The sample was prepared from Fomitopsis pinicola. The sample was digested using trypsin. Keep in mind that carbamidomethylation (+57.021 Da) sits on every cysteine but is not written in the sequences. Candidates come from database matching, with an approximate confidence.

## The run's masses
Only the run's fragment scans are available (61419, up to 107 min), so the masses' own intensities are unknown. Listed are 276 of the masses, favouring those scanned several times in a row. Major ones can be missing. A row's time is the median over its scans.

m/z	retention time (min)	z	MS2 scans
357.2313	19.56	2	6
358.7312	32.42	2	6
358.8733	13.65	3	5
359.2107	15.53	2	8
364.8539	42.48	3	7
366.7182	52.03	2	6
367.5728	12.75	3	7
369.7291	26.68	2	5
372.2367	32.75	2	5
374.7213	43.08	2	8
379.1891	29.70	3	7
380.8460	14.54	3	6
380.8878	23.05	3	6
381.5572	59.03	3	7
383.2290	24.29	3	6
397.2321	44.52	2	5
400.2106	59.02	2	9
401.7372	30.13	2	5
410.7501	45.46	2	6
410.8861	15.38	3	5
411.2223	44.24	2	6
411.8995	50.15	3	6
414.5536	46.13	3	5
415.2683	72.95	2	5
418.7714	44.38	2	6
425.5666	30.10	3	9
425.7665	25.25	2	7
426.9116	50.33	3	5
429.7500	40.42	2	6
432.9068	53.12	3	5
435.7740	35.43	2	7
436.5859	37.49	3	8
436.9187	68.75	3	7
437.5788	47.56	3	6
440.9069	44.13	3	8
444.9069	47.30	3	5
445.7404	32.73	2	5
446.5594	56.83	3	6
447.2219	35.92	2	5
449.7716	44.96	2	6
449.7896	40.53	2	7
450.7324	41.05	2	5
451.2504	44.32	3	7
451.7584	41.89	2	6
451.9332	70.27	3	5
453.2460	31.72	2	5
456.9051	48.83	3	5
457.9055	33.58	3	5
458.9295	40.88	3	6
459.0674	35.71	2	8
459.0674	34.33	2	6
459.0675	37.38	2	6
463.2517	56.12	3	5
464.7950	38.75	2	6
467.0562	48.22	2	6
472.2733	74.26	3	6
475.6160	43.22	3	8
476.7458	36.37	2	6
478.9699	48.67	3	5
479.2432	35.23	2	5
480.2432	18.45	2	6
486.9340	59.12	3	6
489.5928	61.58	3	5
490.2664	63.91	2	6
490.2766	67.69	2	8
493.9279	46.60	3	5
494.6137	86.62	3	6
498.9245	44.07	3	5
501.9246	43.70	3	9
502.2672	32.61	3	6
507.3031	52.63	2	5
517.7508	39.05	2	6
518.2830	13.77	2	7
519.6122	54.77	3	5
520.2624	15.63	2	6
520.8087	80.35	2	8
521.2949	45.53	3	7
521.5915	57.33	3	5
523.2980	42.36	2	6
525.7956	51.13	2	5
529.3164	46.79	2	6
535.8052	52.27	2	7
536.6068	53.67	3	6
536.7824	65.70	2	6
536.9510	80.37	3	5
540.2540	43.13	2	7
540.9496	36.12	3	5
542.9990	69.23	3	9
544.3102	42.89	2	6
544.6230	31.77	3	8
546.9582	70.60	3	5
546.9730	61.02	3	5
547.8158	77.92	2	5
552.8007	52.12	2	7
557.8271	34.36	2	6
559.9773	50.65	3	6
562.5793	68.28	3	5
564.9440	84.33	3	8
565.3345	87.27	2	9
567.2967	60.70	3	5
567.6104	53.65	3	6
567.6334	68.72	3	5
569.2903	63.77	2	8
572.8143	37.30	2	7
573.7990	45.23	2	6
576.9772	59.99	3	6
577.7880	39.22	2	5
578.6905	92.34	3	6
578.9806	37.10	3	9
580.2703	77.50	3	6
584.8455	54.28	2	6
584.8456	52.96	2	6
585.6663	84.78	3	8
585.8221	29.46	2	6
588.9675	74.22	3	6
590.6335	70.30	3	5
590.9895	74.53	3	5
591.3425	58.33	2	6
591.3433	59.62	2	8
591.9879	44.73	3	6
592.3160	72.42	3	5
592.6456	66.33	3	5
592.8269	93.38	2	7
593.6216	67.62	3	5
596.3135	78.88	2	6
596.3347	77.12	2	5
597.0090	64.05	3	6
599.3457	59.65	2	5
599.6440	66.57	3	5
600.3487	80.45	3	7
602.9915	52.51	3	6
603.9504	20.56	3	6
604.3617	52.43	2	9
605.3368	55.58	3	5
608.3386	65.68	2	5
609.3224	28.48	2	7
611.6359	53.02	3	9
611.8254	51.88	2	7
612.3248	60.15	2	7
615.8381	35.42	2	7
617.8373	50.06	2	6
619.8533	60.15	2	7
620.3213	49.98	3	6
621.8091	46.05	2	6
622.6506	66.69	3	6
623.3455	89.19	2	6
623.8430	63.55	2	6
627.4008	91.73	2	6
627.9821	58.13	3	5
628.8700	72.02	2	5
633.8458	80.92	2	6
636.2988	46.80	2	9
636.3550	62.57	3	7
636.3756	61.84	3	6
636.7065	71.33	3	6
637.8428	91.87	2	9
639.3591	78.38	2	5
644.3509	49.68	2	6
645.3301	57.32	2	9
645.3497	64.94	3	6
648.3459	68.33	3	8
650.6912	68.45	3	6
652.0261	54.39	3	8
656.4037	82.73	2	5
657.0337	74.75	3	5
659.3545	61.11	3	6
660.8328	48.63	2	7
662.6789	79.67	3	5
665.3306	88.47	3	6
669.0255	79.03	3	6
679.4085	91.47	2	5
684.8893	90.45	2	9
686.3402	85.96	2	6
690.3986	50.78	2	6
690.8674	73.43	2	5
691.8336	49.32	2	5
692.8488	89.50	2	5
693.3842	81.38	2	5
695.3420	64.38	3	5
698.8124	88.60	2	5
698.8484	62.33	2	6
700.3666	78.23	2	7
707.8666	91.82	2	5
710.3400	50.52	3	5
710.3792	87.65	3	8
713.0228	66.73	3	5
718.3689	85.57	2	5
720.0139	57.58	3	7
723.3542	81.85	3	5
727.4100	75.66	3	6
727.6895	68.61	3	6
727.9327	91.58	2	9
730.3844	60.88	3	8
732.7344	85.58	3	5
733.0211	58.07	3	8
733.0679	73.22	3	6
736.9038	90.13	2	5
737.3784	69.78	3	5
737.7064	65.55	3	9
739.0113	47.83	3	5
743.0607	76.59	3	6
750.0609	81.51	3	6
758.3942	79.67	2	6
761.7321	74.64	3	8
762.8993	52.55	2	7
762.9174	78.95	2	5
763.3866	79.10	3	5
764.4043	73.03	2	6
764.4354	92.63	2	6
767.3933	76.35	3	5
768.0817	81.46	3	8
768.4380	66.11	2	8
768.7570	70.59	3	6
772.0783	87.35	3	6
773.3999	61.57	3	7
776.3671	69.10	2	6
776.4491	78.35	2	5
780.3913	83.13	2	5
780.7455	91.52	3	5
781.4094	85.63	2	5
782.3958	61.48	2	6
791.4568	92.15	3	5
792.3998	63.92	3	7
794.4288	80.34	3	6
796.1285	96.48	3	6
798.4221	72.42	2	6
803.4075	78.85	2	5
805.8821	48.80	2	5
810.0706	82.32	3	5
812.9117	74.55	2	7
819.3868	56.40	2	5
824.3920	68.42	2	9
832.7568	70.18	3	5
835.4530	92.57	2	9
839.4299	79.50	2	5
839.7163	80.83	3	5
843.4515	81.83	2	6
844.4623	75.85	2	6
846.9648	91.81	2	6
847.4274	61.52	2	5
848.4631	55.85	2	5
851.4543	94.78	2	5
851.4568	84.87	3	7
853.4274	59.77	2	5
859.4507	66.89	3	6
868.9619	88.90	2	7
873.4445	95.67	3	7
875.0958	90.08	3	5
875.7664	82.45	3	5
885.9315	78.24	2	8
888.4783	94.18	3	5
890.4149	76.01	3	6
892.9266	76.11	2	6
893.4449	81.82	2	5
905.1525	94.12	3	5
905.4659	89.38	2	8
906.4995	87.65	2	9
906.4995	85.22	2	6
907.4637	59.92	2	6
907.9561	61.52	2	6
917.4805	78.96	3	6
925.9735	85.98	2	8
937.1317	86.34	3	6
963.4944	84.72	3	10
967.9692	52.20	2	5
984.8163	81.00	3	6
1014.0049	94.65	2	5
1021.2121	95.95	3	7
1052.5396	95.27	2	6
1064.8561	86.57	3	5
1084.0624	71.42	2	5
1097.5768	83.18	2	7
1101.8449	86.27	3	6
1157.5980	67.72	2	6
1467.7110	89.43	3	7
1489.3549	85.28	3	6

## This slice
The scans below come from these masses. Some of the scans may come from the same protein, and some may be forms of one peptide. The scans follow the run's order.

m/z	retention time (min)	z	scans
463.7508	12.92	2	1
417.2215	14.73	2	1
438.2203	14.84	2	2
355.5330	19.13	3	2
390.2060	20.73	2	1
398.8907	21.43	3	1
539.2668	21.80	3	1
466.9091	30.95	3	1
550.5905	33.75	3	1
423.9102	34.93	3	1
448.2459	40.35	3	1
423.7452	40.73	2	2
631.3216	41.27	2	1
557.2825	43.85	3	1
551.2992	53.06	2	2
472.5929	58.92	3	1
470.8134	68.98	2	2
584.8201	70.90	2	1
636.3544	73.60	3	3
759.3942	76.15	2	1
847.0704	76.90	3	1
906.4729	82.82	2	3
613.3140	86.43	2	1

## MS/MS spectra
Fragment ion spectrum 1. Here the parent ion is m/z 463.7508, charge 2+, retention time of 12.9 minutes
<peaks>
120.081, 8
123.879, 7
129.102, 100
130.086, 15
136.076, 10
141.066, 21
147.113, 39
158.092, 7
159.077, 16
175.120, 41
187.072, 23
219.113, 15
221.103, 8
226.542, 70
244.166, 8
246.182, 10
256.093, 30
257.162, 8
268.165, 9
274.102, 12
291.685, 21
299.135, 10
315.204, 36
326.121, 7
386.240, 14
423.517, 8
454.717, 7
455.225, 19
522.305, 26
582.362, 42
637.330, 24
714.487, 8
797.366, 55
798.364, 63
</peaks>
Labelled peaks: [(129.102, "y1-H2O"), (582.362, "y6"), (147.113, "y1"), (315.204, "y3"), (256.093, "b3-H2O"), (187.072, "b2"), (291.685, "y6++"), (159.077, "a2"), (130.086, "y1-NH3"), (386.240, "y4"), (274.102, "b3"), (268.165, "internal APV")]
ID: ADSAPVAPAK, probability 99%

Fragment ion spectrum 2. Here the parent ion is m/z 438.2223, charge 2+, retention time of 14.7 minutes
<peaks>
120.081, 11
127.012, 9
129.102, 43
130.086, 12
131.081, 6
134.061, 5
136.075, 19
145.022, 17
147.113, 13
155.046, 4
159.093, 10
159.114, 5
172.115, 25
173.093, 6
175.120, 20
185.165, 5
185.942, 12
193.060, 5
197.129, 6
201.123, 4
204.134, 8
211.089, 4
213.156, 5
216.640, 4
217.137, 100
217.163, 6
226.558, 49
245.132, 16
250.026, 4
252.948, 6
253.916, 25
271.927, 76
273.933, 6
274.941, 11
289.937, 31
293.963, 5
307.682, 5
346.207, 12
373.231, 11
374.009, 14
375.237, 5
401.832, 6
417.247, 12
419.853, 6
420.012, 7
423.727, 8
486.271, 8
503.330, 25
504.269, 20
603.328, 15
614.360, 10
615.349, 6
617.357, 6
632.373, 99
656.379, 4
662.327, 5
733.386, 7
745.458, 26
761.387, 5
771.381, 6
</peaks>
Labelled peaks: [(129.102, "y1-H2O"), (603.328, "y5"), (147.113, "y1"), (130.086, "y1-NH3"), (417.247, "y4"), (346.207, "y3"), (159.093, "immonium W"), (761.387, "y7"), (155.046, "b2-NH3")]
ID: NGTWAAQK, probability 90%

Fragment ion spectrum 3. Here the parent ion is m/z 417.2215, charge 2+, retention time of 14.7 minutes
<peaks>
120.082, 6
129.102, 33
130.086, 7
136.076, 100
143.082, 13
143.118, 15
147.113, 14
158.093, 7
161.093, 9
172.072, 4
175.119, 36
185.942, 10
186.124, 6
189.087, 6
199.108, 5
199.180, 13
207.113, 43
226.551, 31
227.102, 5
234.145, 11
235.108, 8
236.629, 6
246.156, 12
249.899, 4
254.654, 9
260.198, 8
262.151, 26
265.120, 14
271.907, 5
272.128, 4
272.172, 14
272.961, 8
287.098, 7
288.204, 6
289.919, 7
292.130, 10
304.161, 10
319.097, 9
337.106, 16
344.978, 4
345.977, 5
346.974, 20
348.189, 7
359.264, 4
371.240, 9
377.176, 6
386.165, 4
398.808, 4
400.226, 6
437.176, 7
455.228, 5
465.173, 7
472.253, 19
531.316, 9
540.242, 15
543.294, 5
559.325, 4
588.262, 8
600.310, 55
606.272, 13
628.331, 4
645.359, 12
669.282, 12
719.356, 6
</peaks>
Labelled peaks: [(129.102, "y1-H2O"), (147.113, "y1"), (645.359, "y6"), (531.316, "y5"), (161.093, "a2"), (260.198, "y2"), (130.086, "y1-NH3"), (189.087, "b2"), (628.331, "y6-NH3"), (359.264, "y3")]
ID: STNGDVLK, probability 85%; alternatively other, probability 15%

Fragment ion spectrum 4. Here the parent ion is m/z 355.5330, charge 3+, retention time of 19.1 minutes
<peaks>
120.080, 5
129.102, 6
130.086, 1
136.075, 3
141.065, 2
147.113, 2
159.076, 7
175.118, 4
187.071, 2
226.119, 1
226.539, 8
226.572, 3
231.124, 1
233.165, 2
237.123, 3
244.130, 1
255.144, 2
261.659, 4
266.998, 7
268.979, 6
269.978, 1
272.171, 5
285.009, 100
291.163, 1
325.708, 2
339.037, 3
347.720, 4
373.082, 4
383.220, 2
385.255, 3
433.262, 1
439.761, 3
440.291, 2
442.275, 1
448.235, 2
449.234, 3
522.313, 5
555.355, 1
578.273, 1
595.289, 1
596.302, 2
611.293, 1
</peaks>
Labelled peaks: [(159.076, "a2"), (522.313, "y4"), (272.171, "y2"), (261.659, "y4++"), (175.118, "y1"), (385.255, "y3"), (439.761, "y7++"), (383.220, "y6++"), (255.144, "y2-NH3"), (187.071, "b2"), (325.708, "y5++")]
ID: DALDKHLPR, probability 99%

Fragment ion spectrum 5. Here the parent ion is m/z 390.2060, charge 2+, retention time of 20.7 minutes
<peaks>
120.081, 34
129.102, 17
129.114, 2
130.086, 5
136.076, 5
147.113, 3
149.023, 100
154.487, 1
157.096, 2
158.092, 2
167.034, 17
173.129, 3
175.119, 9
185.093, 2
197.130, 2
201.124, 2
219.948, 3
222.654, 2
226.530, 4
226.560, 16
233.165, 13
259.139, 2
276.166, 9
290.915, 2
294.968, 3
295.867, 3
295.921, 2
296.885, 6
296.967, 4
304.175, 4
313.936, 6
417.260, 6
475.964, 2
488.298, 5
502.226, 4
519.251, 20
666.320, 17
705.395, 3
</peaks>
Labelled peaks: [(120.081, "immonium F"), (519.251, "b5"), (129.102, "y1-H2O"), (666.320, "y6"), (233.165, "a2"), (130.086, "y1-NH3"), (502.226, "b5-NH3"), (147.113, "y1")]
ID: LFSNGNK, probability 50%; alternatively other, probability 50%

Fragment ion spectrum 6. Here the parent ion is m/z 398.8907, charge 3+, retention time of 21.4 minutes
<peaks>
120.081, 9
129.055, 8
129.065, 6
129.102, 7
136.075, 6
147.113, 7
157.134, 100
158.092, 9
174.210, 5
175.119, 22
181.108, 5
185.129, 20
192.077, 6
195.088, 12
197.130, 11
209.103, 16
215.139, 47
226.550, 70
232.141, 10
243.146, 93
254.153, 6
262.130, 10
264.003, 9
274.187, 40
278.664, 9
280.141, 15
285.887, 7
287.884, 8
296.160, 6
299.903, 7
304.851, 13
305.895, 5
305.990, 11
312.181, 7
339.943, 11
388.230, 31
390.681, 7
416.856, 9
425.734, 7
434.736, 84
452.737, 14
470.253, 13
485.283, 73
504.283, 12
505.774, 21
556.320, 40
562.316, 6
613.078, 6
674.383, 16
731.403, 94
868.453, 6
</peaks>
Labelled peaks: [(157.134, "a2"), (731.403, "y7"), (434.736, "y8++"), (215.139, "internal LT"), (274.187, "y2"), (175.119, "y1"), (505.774, "y10++"), (185.129, "b2"), (209.103, "internal AH"), (674.383, "y6"), (280.141, "internal AAH"), (470.253, "y9++"), (504.283, "y4"), (195.088, "internal HG"), (197.130, "internal LT-H2O"), (158.092, "y1-NH3"), (425.734, "y8-H2O++"), (868.453, "y8"), (562.316, "y11++"), (181.108, "internal AH-CO")]
ID: ALAAHGGLTEVR, probability 99%

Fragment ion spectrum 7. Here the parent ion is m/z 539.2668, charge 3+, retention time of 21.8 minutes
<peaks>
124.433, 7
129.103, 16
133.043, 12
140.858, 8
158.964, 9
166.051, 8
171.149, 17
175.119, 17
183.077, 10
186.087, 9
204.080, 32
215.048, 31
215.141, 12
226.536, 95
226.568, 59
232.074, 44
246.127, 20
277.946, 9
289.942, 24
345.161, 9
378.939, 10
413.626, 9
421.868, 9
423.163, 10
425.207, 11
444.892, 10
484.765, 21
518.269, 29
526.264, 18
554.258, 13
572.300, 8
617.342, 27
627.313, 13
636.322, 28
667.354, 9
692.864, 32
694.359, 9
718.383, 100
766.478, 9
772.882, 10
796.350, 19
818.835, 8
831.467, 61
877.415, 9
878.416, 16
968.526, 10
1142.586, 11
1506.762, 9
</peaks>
Labelled peaks: [(718.383, "y6"), (831.467, "y7"), (232.074, "b2"), (692.864, "y12++"), (204.080, "a2"), (518.269, "y4"), (636.322, "y11++"), (617.342, "y5"), (484.765, "y8++"), (175.119, "y1"), (627.313, "y11-H2O++"), (133.043, "immonium C(cam)"), (215.141, "internal IT"), (1142.586, "y10"), (772.882, "y13++"), (968.526, "y8"), (345.161, "b3")]
ID: ACLESSHITVSQQR, probability 99%

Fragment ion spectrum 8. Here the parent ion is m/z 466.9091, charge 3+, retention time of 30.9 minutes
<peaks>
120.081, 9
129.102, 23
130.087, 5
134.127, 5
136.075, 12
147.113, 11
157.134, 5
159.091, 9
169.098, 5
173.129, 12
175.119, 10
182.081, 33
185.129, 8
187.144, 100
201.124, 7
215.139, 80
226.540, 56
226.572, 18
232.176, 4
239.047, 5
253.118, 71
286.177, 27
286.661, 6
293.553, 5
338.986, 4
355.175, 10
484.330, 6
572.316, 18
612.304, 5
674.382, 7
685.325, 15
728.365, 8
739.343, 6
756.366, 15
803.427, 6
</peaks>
Labelled peaks: [(129.102, "y1-H2O"), (572.316, "y5"), (685.325, "b6"), (756.366, "b7"), (147.113, "y1"), (159.091, "immonium W"), (728.365, "a7"), (201.124, "y2-NH3"), (286.661, "y5++"), (739.343, "b7-NH3"), (130.087, "y1-NH3")]
ID: NRLEDGAAPAWAK, probability 90%

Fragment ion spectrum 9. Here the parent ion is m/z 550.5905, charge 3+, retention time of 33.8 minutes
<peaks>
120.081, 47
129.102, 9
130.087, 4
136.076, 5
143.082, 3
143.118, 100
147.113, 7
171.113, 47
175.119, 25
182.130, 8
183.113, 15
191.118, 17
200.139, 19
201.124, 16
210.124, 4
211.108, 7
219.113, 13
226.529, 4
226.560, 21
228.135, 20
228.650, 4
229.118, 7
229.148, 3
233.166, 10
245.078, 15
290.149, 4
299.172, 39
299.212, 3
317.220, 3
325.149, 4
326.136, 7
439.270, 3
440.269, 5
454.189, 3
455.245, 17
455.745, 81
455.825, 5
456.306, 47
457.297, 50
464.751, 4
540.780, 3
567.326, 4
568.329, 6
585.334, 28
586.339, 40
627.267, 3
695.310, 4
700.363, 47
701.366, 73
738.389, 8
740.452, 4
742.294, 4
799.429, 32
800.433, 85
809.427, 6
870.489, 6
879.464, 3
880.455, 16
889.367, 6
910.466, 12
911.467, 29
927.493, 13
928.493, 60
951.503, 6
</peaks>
Labelled peaks: [(120.081, "immonium F"), (175.119, "y1"), (233.166, "a2"), (889.367, "y7"), (136.076, "immonium Y"), (290.149, "y2"), (742.294, "y6"), (695.310, "y12++"), (627.267, "y5")]
ID: LFSNGNKFDSSYDR, probability 55%; alternatively other, probability 45%
Looks chimeric with: AVQVDEPALR (2+, m/z 549.30): b2 171.113, b3 299.172, y5 585.334, y6 700.363, y7 799.429, y8 927.493

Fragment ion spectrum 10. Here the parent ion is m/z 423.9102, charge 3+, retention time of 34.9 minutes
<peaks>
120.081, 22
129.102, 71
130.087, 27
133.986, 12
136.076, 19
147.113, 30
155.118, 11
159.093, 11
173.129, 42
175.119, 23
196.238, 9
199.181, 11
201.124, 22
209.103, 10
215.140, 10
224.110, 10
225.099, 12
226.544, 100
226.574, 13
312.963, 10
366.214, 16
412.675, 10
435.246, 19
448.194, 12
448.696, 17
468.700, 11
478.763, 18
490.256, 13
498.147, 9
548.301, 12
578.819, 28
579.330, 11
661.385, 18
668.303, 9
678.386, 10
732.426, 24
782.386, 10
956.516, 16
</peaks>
Labelled peaks: [(129.102, "y1-H2O"), (173.129, "a2"), (147.113, "y1"), (578.819, "y11++"), (130.087, "y1-NH3"), (732.426, "y7"), (201.124, "b2"), (435.246, "y8++"), (478.763, "y9++"), (661.385, "y6"), (956.516, "y9"), (548.301, "y5")]
ID: LSLSHALSQSVK, probability 99%

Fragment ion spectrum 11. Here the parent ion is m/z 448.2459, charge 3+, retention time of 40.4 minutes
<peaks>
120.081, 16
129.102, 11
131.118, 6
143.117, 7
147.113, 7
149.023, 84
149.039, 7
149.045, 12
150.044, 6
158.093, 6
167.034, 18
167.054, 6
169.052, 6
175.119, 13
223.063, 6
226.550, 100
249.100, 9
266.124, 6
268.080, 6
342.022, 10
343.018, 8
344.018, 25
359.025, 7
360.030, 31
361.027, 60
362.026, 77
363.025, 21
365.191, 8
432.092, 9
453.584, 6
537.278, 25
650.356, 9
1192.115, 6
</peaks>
Labelled peaks: [(537.278, "y4"), (120.081, "immonium F"), (175.119, "y1"), (249.100, "b2-NH3"), (650.356, "y5"), (365.191, "b3"), (158.093, "y1-NH3"), (266.124, "b2")]
ID: QHVLSQLSQFR, probability 90%

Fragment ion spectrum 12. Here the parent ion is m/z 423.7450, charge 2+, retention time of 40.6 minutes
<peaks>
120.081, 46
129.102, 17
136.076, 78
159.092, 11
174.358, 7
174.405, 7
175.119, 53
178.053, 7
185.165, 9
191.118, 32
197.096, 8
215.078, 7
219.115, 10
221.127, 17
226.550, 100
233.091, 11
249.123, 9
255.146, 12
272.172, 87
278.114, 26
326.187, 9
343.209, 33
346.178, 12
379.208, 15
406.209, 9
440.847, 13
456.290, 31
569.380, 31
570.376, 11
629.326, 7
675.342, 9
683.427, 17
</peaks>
Labelled peaks: [(272.172, "y2"), (136.076, "immonium Y"), (175.119, "y1"), (343.209, "y3"), (456.290, "y4"), (569.380, "y5"), (278.114, "b2"), (683.427, "y6"), (255.146, "y2-NH3")]
ID: YNLLAPR, probability 99%

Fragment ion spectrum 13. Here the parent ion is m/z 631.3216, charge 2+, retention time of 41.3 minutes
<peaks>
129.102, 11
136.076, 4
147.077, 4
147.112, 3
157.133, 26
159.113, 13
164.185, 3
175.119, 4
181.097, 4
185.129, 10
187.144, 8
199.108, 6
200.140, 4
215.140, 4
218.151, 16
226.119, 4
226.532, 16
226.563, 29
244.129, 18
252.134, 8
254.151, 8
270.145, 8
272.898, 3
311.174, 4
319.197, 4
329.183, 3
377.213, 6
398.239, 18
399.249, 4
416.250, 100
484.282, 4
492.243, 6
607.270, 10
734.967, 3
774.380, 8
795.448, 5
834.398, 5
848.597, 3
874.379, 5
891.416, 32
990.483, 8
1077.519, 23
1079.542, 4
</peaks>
Labelled peaks: [(891.416, "y8"), (157.133, "a2"), (1077.519, "y10"), (244.129, "internal SVG"), (185.129, "b2"), (607.270, "y5"), (254.151, "b3-H2O"), (990.483, "y9"), (492.243, "y4"), (377.213, "y3"), (834.398, "y7"), (226.119, "internal SVG-H2O"), (175.119, "y1")]
ID: AISVGNLDDTTR, probability 99%

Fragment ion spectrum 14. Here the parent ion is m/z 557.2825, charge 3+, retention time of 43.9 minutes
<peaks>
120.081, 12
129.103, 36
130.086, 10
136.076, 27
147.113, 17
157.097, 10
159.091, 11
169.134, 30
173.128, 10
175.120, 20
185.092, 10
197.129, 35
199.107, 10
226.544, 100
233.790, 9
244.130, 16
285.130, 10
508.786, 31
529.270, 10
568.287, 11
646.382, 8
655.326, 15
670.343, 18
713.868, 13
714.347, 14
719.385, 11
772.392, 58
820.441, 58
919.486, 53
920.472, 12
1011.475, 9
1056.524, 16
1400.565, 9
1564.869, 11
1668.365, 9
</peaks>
Labelled peaks: [(772.392, "y7"), (175.120, "y1"), (670.343, "y12++"), (1056.524, "y9"), (244.130, "b3"), (713.868, "y13++"), (120.081, "immonium F"), (568.287, "internal PSVHF")]
ID: SGVSPSVHFPNGELSR, probability 90%

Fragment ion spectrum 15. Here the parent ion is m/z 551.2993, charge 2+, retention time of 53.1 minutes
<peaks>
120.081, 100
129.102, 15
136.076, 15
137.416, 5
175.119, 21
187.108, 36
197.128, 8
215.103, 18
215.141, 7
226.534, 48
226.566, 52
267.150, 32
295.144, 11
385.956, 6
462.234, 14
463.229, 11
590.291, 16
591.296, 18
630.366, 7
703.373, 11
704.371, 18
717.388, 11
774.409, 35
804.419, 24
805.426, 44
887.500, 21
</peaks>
Labelled peaks: [(187.108, "a2"), (774.409, "y8"), (175.119, "y1"), (887.500, "y9"), (215.103, "b2"), (717.388, "y7"), (630.366, "y6")]
ID: DVLGSDVGAIR, probability 99%
Looks chimeric with: FFTLQATDR (2+, m/z 549.78): b2 295.144, y4 462.234, y5 590.291, y6 703.373, y7 804.419

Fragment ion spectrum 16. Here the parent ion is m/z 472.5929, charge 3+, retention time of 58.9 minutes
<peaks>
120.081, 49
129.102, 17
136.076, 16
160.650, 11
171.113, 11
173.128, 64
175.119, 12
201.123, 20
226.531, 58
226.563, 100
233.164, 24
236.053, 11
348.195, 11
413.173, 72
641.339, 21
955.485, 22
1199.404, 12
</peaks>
Labelled peaks: [(173.128, "a2"), (120.081, "immonium F"), (955.485, "y8"), (641.339, "y5"), (201.123, "b2"), (175.119, "y1"), (348.195, "b3")]
ID: SLFISNISHELR, probability 90%

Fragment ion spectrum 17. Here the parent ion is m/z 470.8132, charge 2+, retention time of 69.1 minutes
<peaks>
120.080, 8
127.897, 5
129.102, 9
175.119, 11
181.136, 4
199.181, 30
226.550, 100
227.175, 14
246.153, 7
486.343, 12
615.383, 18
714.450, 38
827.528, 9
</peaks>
Labelled peaks: [(714.450, "y6"), (199.181, "a2"), (615.383, "y5"), (227.175, "b2"), (486.343, "y4"), (175.119, "y1"), (827.528, "y7")]
ID: LLVEVLVR, probability 95%

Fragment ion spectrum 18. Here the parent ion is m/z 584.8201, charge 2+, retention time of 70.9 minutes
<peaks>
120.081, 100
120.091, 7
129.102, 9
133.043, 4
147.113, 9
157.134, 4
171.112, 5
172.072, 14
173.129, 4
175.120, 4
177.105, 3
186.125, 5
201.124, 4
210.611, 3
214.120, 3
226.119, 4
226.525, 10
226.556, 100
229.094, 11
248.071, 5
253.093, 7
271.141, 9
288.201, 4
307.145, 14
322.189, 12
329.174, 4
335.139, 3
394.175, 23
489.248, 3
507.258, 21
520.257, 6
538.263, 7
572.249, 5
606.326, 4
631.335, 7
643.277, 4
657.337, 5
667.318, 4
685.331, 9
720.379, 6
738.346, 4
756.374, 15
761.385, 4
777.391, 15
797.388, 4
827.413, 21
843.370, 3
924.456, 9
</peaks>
Labelled peaks: [(172.072, "b2"), (229.094, "b3"), (631.335, "y5"), (288.201, "y2"), (175.120, "y1")]
ID: NGGLPVLDDLR, probability 90%
Looks chimeric with: ALHDTFAAFGNVLSCK (3+, m/z 584.29): y1 147.113, y2 307.145, b3 322.189, y3 394.175, y4 507.258, b5 538.263, y5 606.326, b6 685.331, b7 756.374, y7 777.391, y8 924.456

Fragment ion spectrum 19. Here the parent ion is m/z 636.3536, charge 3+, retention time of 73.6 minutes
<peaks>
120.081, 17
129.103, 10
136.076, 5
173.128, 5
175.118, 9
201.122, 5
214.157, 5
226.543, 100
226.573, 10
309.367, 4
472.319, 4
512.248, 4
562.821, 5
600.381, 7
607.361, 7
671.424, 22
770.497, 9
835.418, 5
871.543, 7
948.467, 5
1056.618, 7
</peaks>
Labelled peaks: [(671.424, "y6"), (175.118, "y1"), (770.497, "y7"), (600.381, "y5"), (871.543, "y8"), (1056.618, "y11"), (948.467, "b11-NH3"), (472.319, "y4")]
ID: LNNNGLGPAGGATVAQALLR, probability 90%

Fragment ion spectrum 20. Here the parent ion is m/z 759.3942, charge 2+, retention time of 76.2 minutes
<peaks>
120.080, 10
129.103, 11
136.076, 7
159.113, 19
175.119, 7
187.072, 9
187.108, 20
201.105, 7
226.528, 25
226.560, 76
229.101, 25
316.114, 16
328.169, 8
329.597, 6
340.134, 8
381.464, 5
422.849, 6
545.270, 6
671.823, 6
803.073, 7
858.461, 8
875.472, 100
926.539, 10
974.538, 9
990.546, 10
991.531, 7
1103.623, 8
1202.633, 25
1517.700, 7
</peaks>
Labelled peaks: [(875.472, "y7"), (229.101, "internal PM"), (1202.633, "y10"), (187.108, "b2"), (159.113, "a2"), (120.080, "immonium F"), (974.538, "y8"), (328.169, "internal PMV"), (201.105, "internal PM-CO"), (175.119, "y1")]
ID: SVEPMVPFLTQNR, probability 90%

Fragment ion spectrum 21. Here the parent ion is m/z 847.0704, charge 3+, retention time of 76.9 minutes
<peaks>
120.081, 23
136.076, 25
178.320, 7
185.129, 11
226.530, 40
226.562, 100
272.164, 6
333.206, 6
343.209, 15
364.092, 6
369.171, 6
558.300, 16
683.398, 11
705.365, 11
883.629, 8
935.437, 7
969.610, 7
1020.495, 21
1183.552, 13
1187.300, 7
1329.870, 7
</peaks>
Labelled peaks: [(136.076, "immonium Y"), (120.081, "immonium F"), (1020.495, "y9"), (558.300, "y5"), (343.209, "y3"), (1183.552, "y10"), (185.129, "b2"), (705.365, "y6")]
ID: LAFYTNQSGVQFYSNNFSQPAR, probability 90%

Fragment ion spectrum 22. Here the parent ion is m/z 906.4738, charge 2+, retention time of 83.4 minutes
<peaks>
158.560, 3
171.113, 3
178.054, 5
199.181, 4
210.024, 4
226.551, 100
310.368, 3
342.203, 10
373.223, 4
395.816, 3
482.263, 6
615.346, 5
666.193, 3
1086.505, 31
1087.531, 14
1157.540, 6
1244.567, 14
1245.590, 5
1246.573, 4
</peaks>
Labelled peaks: [(1086.505, "y10"), (1244.567, "y12"), (342.203, "b3"), (1157.540, "y11"), (615.346, "y5"), (373.223, "y3"), (199.181, "a2")]
ID: LLDLLSAPGSDDVE[Methyl]PTR, probability 35%; alternatively other, probability 65%

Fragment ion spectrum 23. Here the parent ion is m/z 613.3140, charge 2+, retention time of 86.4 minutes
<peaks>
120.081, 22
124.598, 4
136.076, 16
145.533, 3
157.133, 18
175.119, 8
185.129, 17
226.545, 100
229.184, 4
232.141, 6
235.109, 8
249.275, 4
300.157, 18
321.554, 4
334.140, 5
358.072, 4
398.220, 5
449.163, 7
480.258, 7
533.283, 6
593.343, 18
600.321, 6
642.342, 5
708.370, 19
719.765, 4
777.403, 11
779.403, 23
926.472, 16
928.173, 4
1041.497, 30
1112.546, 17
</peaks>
Labelled peaks: [(1041.497, "y9"), (779.403, "y7"), (120.081, "immonium F"), (708.370, "y6"), (300.157, "b3"), (593.343, "y5"), (157.133, "a2"), (1112.546, "y10"), (185.129, "b2"), (926.472, "y8"), (175.119, "y1"), (480.258, "y4"), (232.141, "y2"), (334.140, "internal ADF")]
ID: IADFADIFTGR, probability 99%

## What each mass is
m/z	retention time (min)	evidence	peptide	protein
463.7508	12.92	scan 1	ADSAPVAPAK	PUM-HD domain-containing protein (S8FPC6)
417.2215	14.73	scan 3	STNGDVLK	peptidylprolyl isomerase (S8G2N4)
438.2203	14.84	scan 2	NGTWAAQK	PUM-HD domain-containing protein (S8FPC6)
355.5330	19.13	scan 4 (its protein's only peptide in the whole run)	DALDKHLPR	L-lactate dehydrogenase (cytochrome) (A0A165UDI9) (rests on one peptide)
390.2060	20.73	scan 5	LFSNGNK (uncertain)	peptidylprolyl isomerase (S8G2N4), if the peptide is right
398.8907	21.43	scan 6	ALAAHGGLTEVR	RNI-like protein (S8E263)
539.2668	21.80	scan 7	ACLESSHITVSQQR	PUM-HD domain-containing protein (S8FPC6)
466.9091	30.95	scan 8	NRLEDGAAPAWAK	RNI-like protein (S8E263)
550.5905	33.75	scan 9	LFSNGNKFDSSYDR (uncertain)	peptidylprolyl isomerase (S8G2N4), if the peptide is right
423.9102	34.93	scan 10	LSLSHALSQSVK	DUF155-domain-containing protein (A0A165R979)
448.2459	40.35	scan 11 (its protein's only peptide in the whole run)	QHVLSQLSQFR	p-loop containing nucleoside triphosphate hydrolase protein (A0A165SNV6) (rests on one peptide)
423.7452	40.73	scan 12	YNLLAPR	PUM-HD domain-containing protein (S8FPC6)
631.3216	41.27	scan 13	AISVGNLDDTTR	PUM-HD domain-containing protein (S8FPC6)
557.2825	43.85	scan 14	SGVSPSVHFPNGELSR	PUM-HD domain-containing protein (S8FPC6)
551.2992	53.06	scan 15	DVLGSDVGAIR	PUM-HD domain-containing protein (S8FPC6)
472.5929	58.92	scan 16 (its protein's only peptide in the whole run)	SLFISNISHELR	dolichol kinase (S8E8N6) (rests on one peptide)
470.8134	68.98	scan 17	LLVEVLVR	Galactose mutarotase-like protein (S8ER19)
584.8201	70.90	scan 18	NGGLPVLDDLR	PUM-HD domain-containing protein (S8FPC6)
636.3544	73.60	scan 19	LNNNGLGPAGGATVAQALLR	RNI-like protein (S8E263)
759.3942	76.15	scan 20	SVEPMVPFLTQNR	RNI-like protein (S8E263)
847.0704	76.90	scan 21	LAFYTNQSGVQFYSNNFSQPAR	Galactose mutarotase-like protein (S8ER19)
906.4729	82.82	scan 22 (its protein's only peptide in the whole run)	LLDLLSAPGSDDVE[Methyl]PTR (only a guess)	Ribosomal RNA-processing protein 44 (A0A165PT14), if the peptide is right (rests on one peptide)
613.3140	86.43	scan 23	IADFADIFTGR	RNI-like protein (S8E263)

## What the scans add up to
- Scans 1, 2, 7, 12, 13, 14, 15 and 18: 8 peptides of PUM-HD domain-containing protein (FOMPIDRAFT_1023922, S8FPC6, Fomitopsis schrenkii). These scans cover residues 202-212, 346-357, 395-410, 519-528, 626-636, 858-865, 937-950 and 986-992 of its 1277 residues.
- Scans 6, 8, 19, 20 and 23: 5 peptides of RNI-like protein (FOMPIDRAFT_1031938, S8E263, Fomitopsis schrenkii). These scans cover residues 61-71, 107-119, 126-145 and 167-191 of its 395 residues.
- Scans 17 and 21: 2 peptides of Galactose mutarotase-like protein (FOMPIDRAFT_1155225, S8ER19, Fomitopsis schrenkii). These scans cover residues 163-170 and 330-351 of its 422 residues.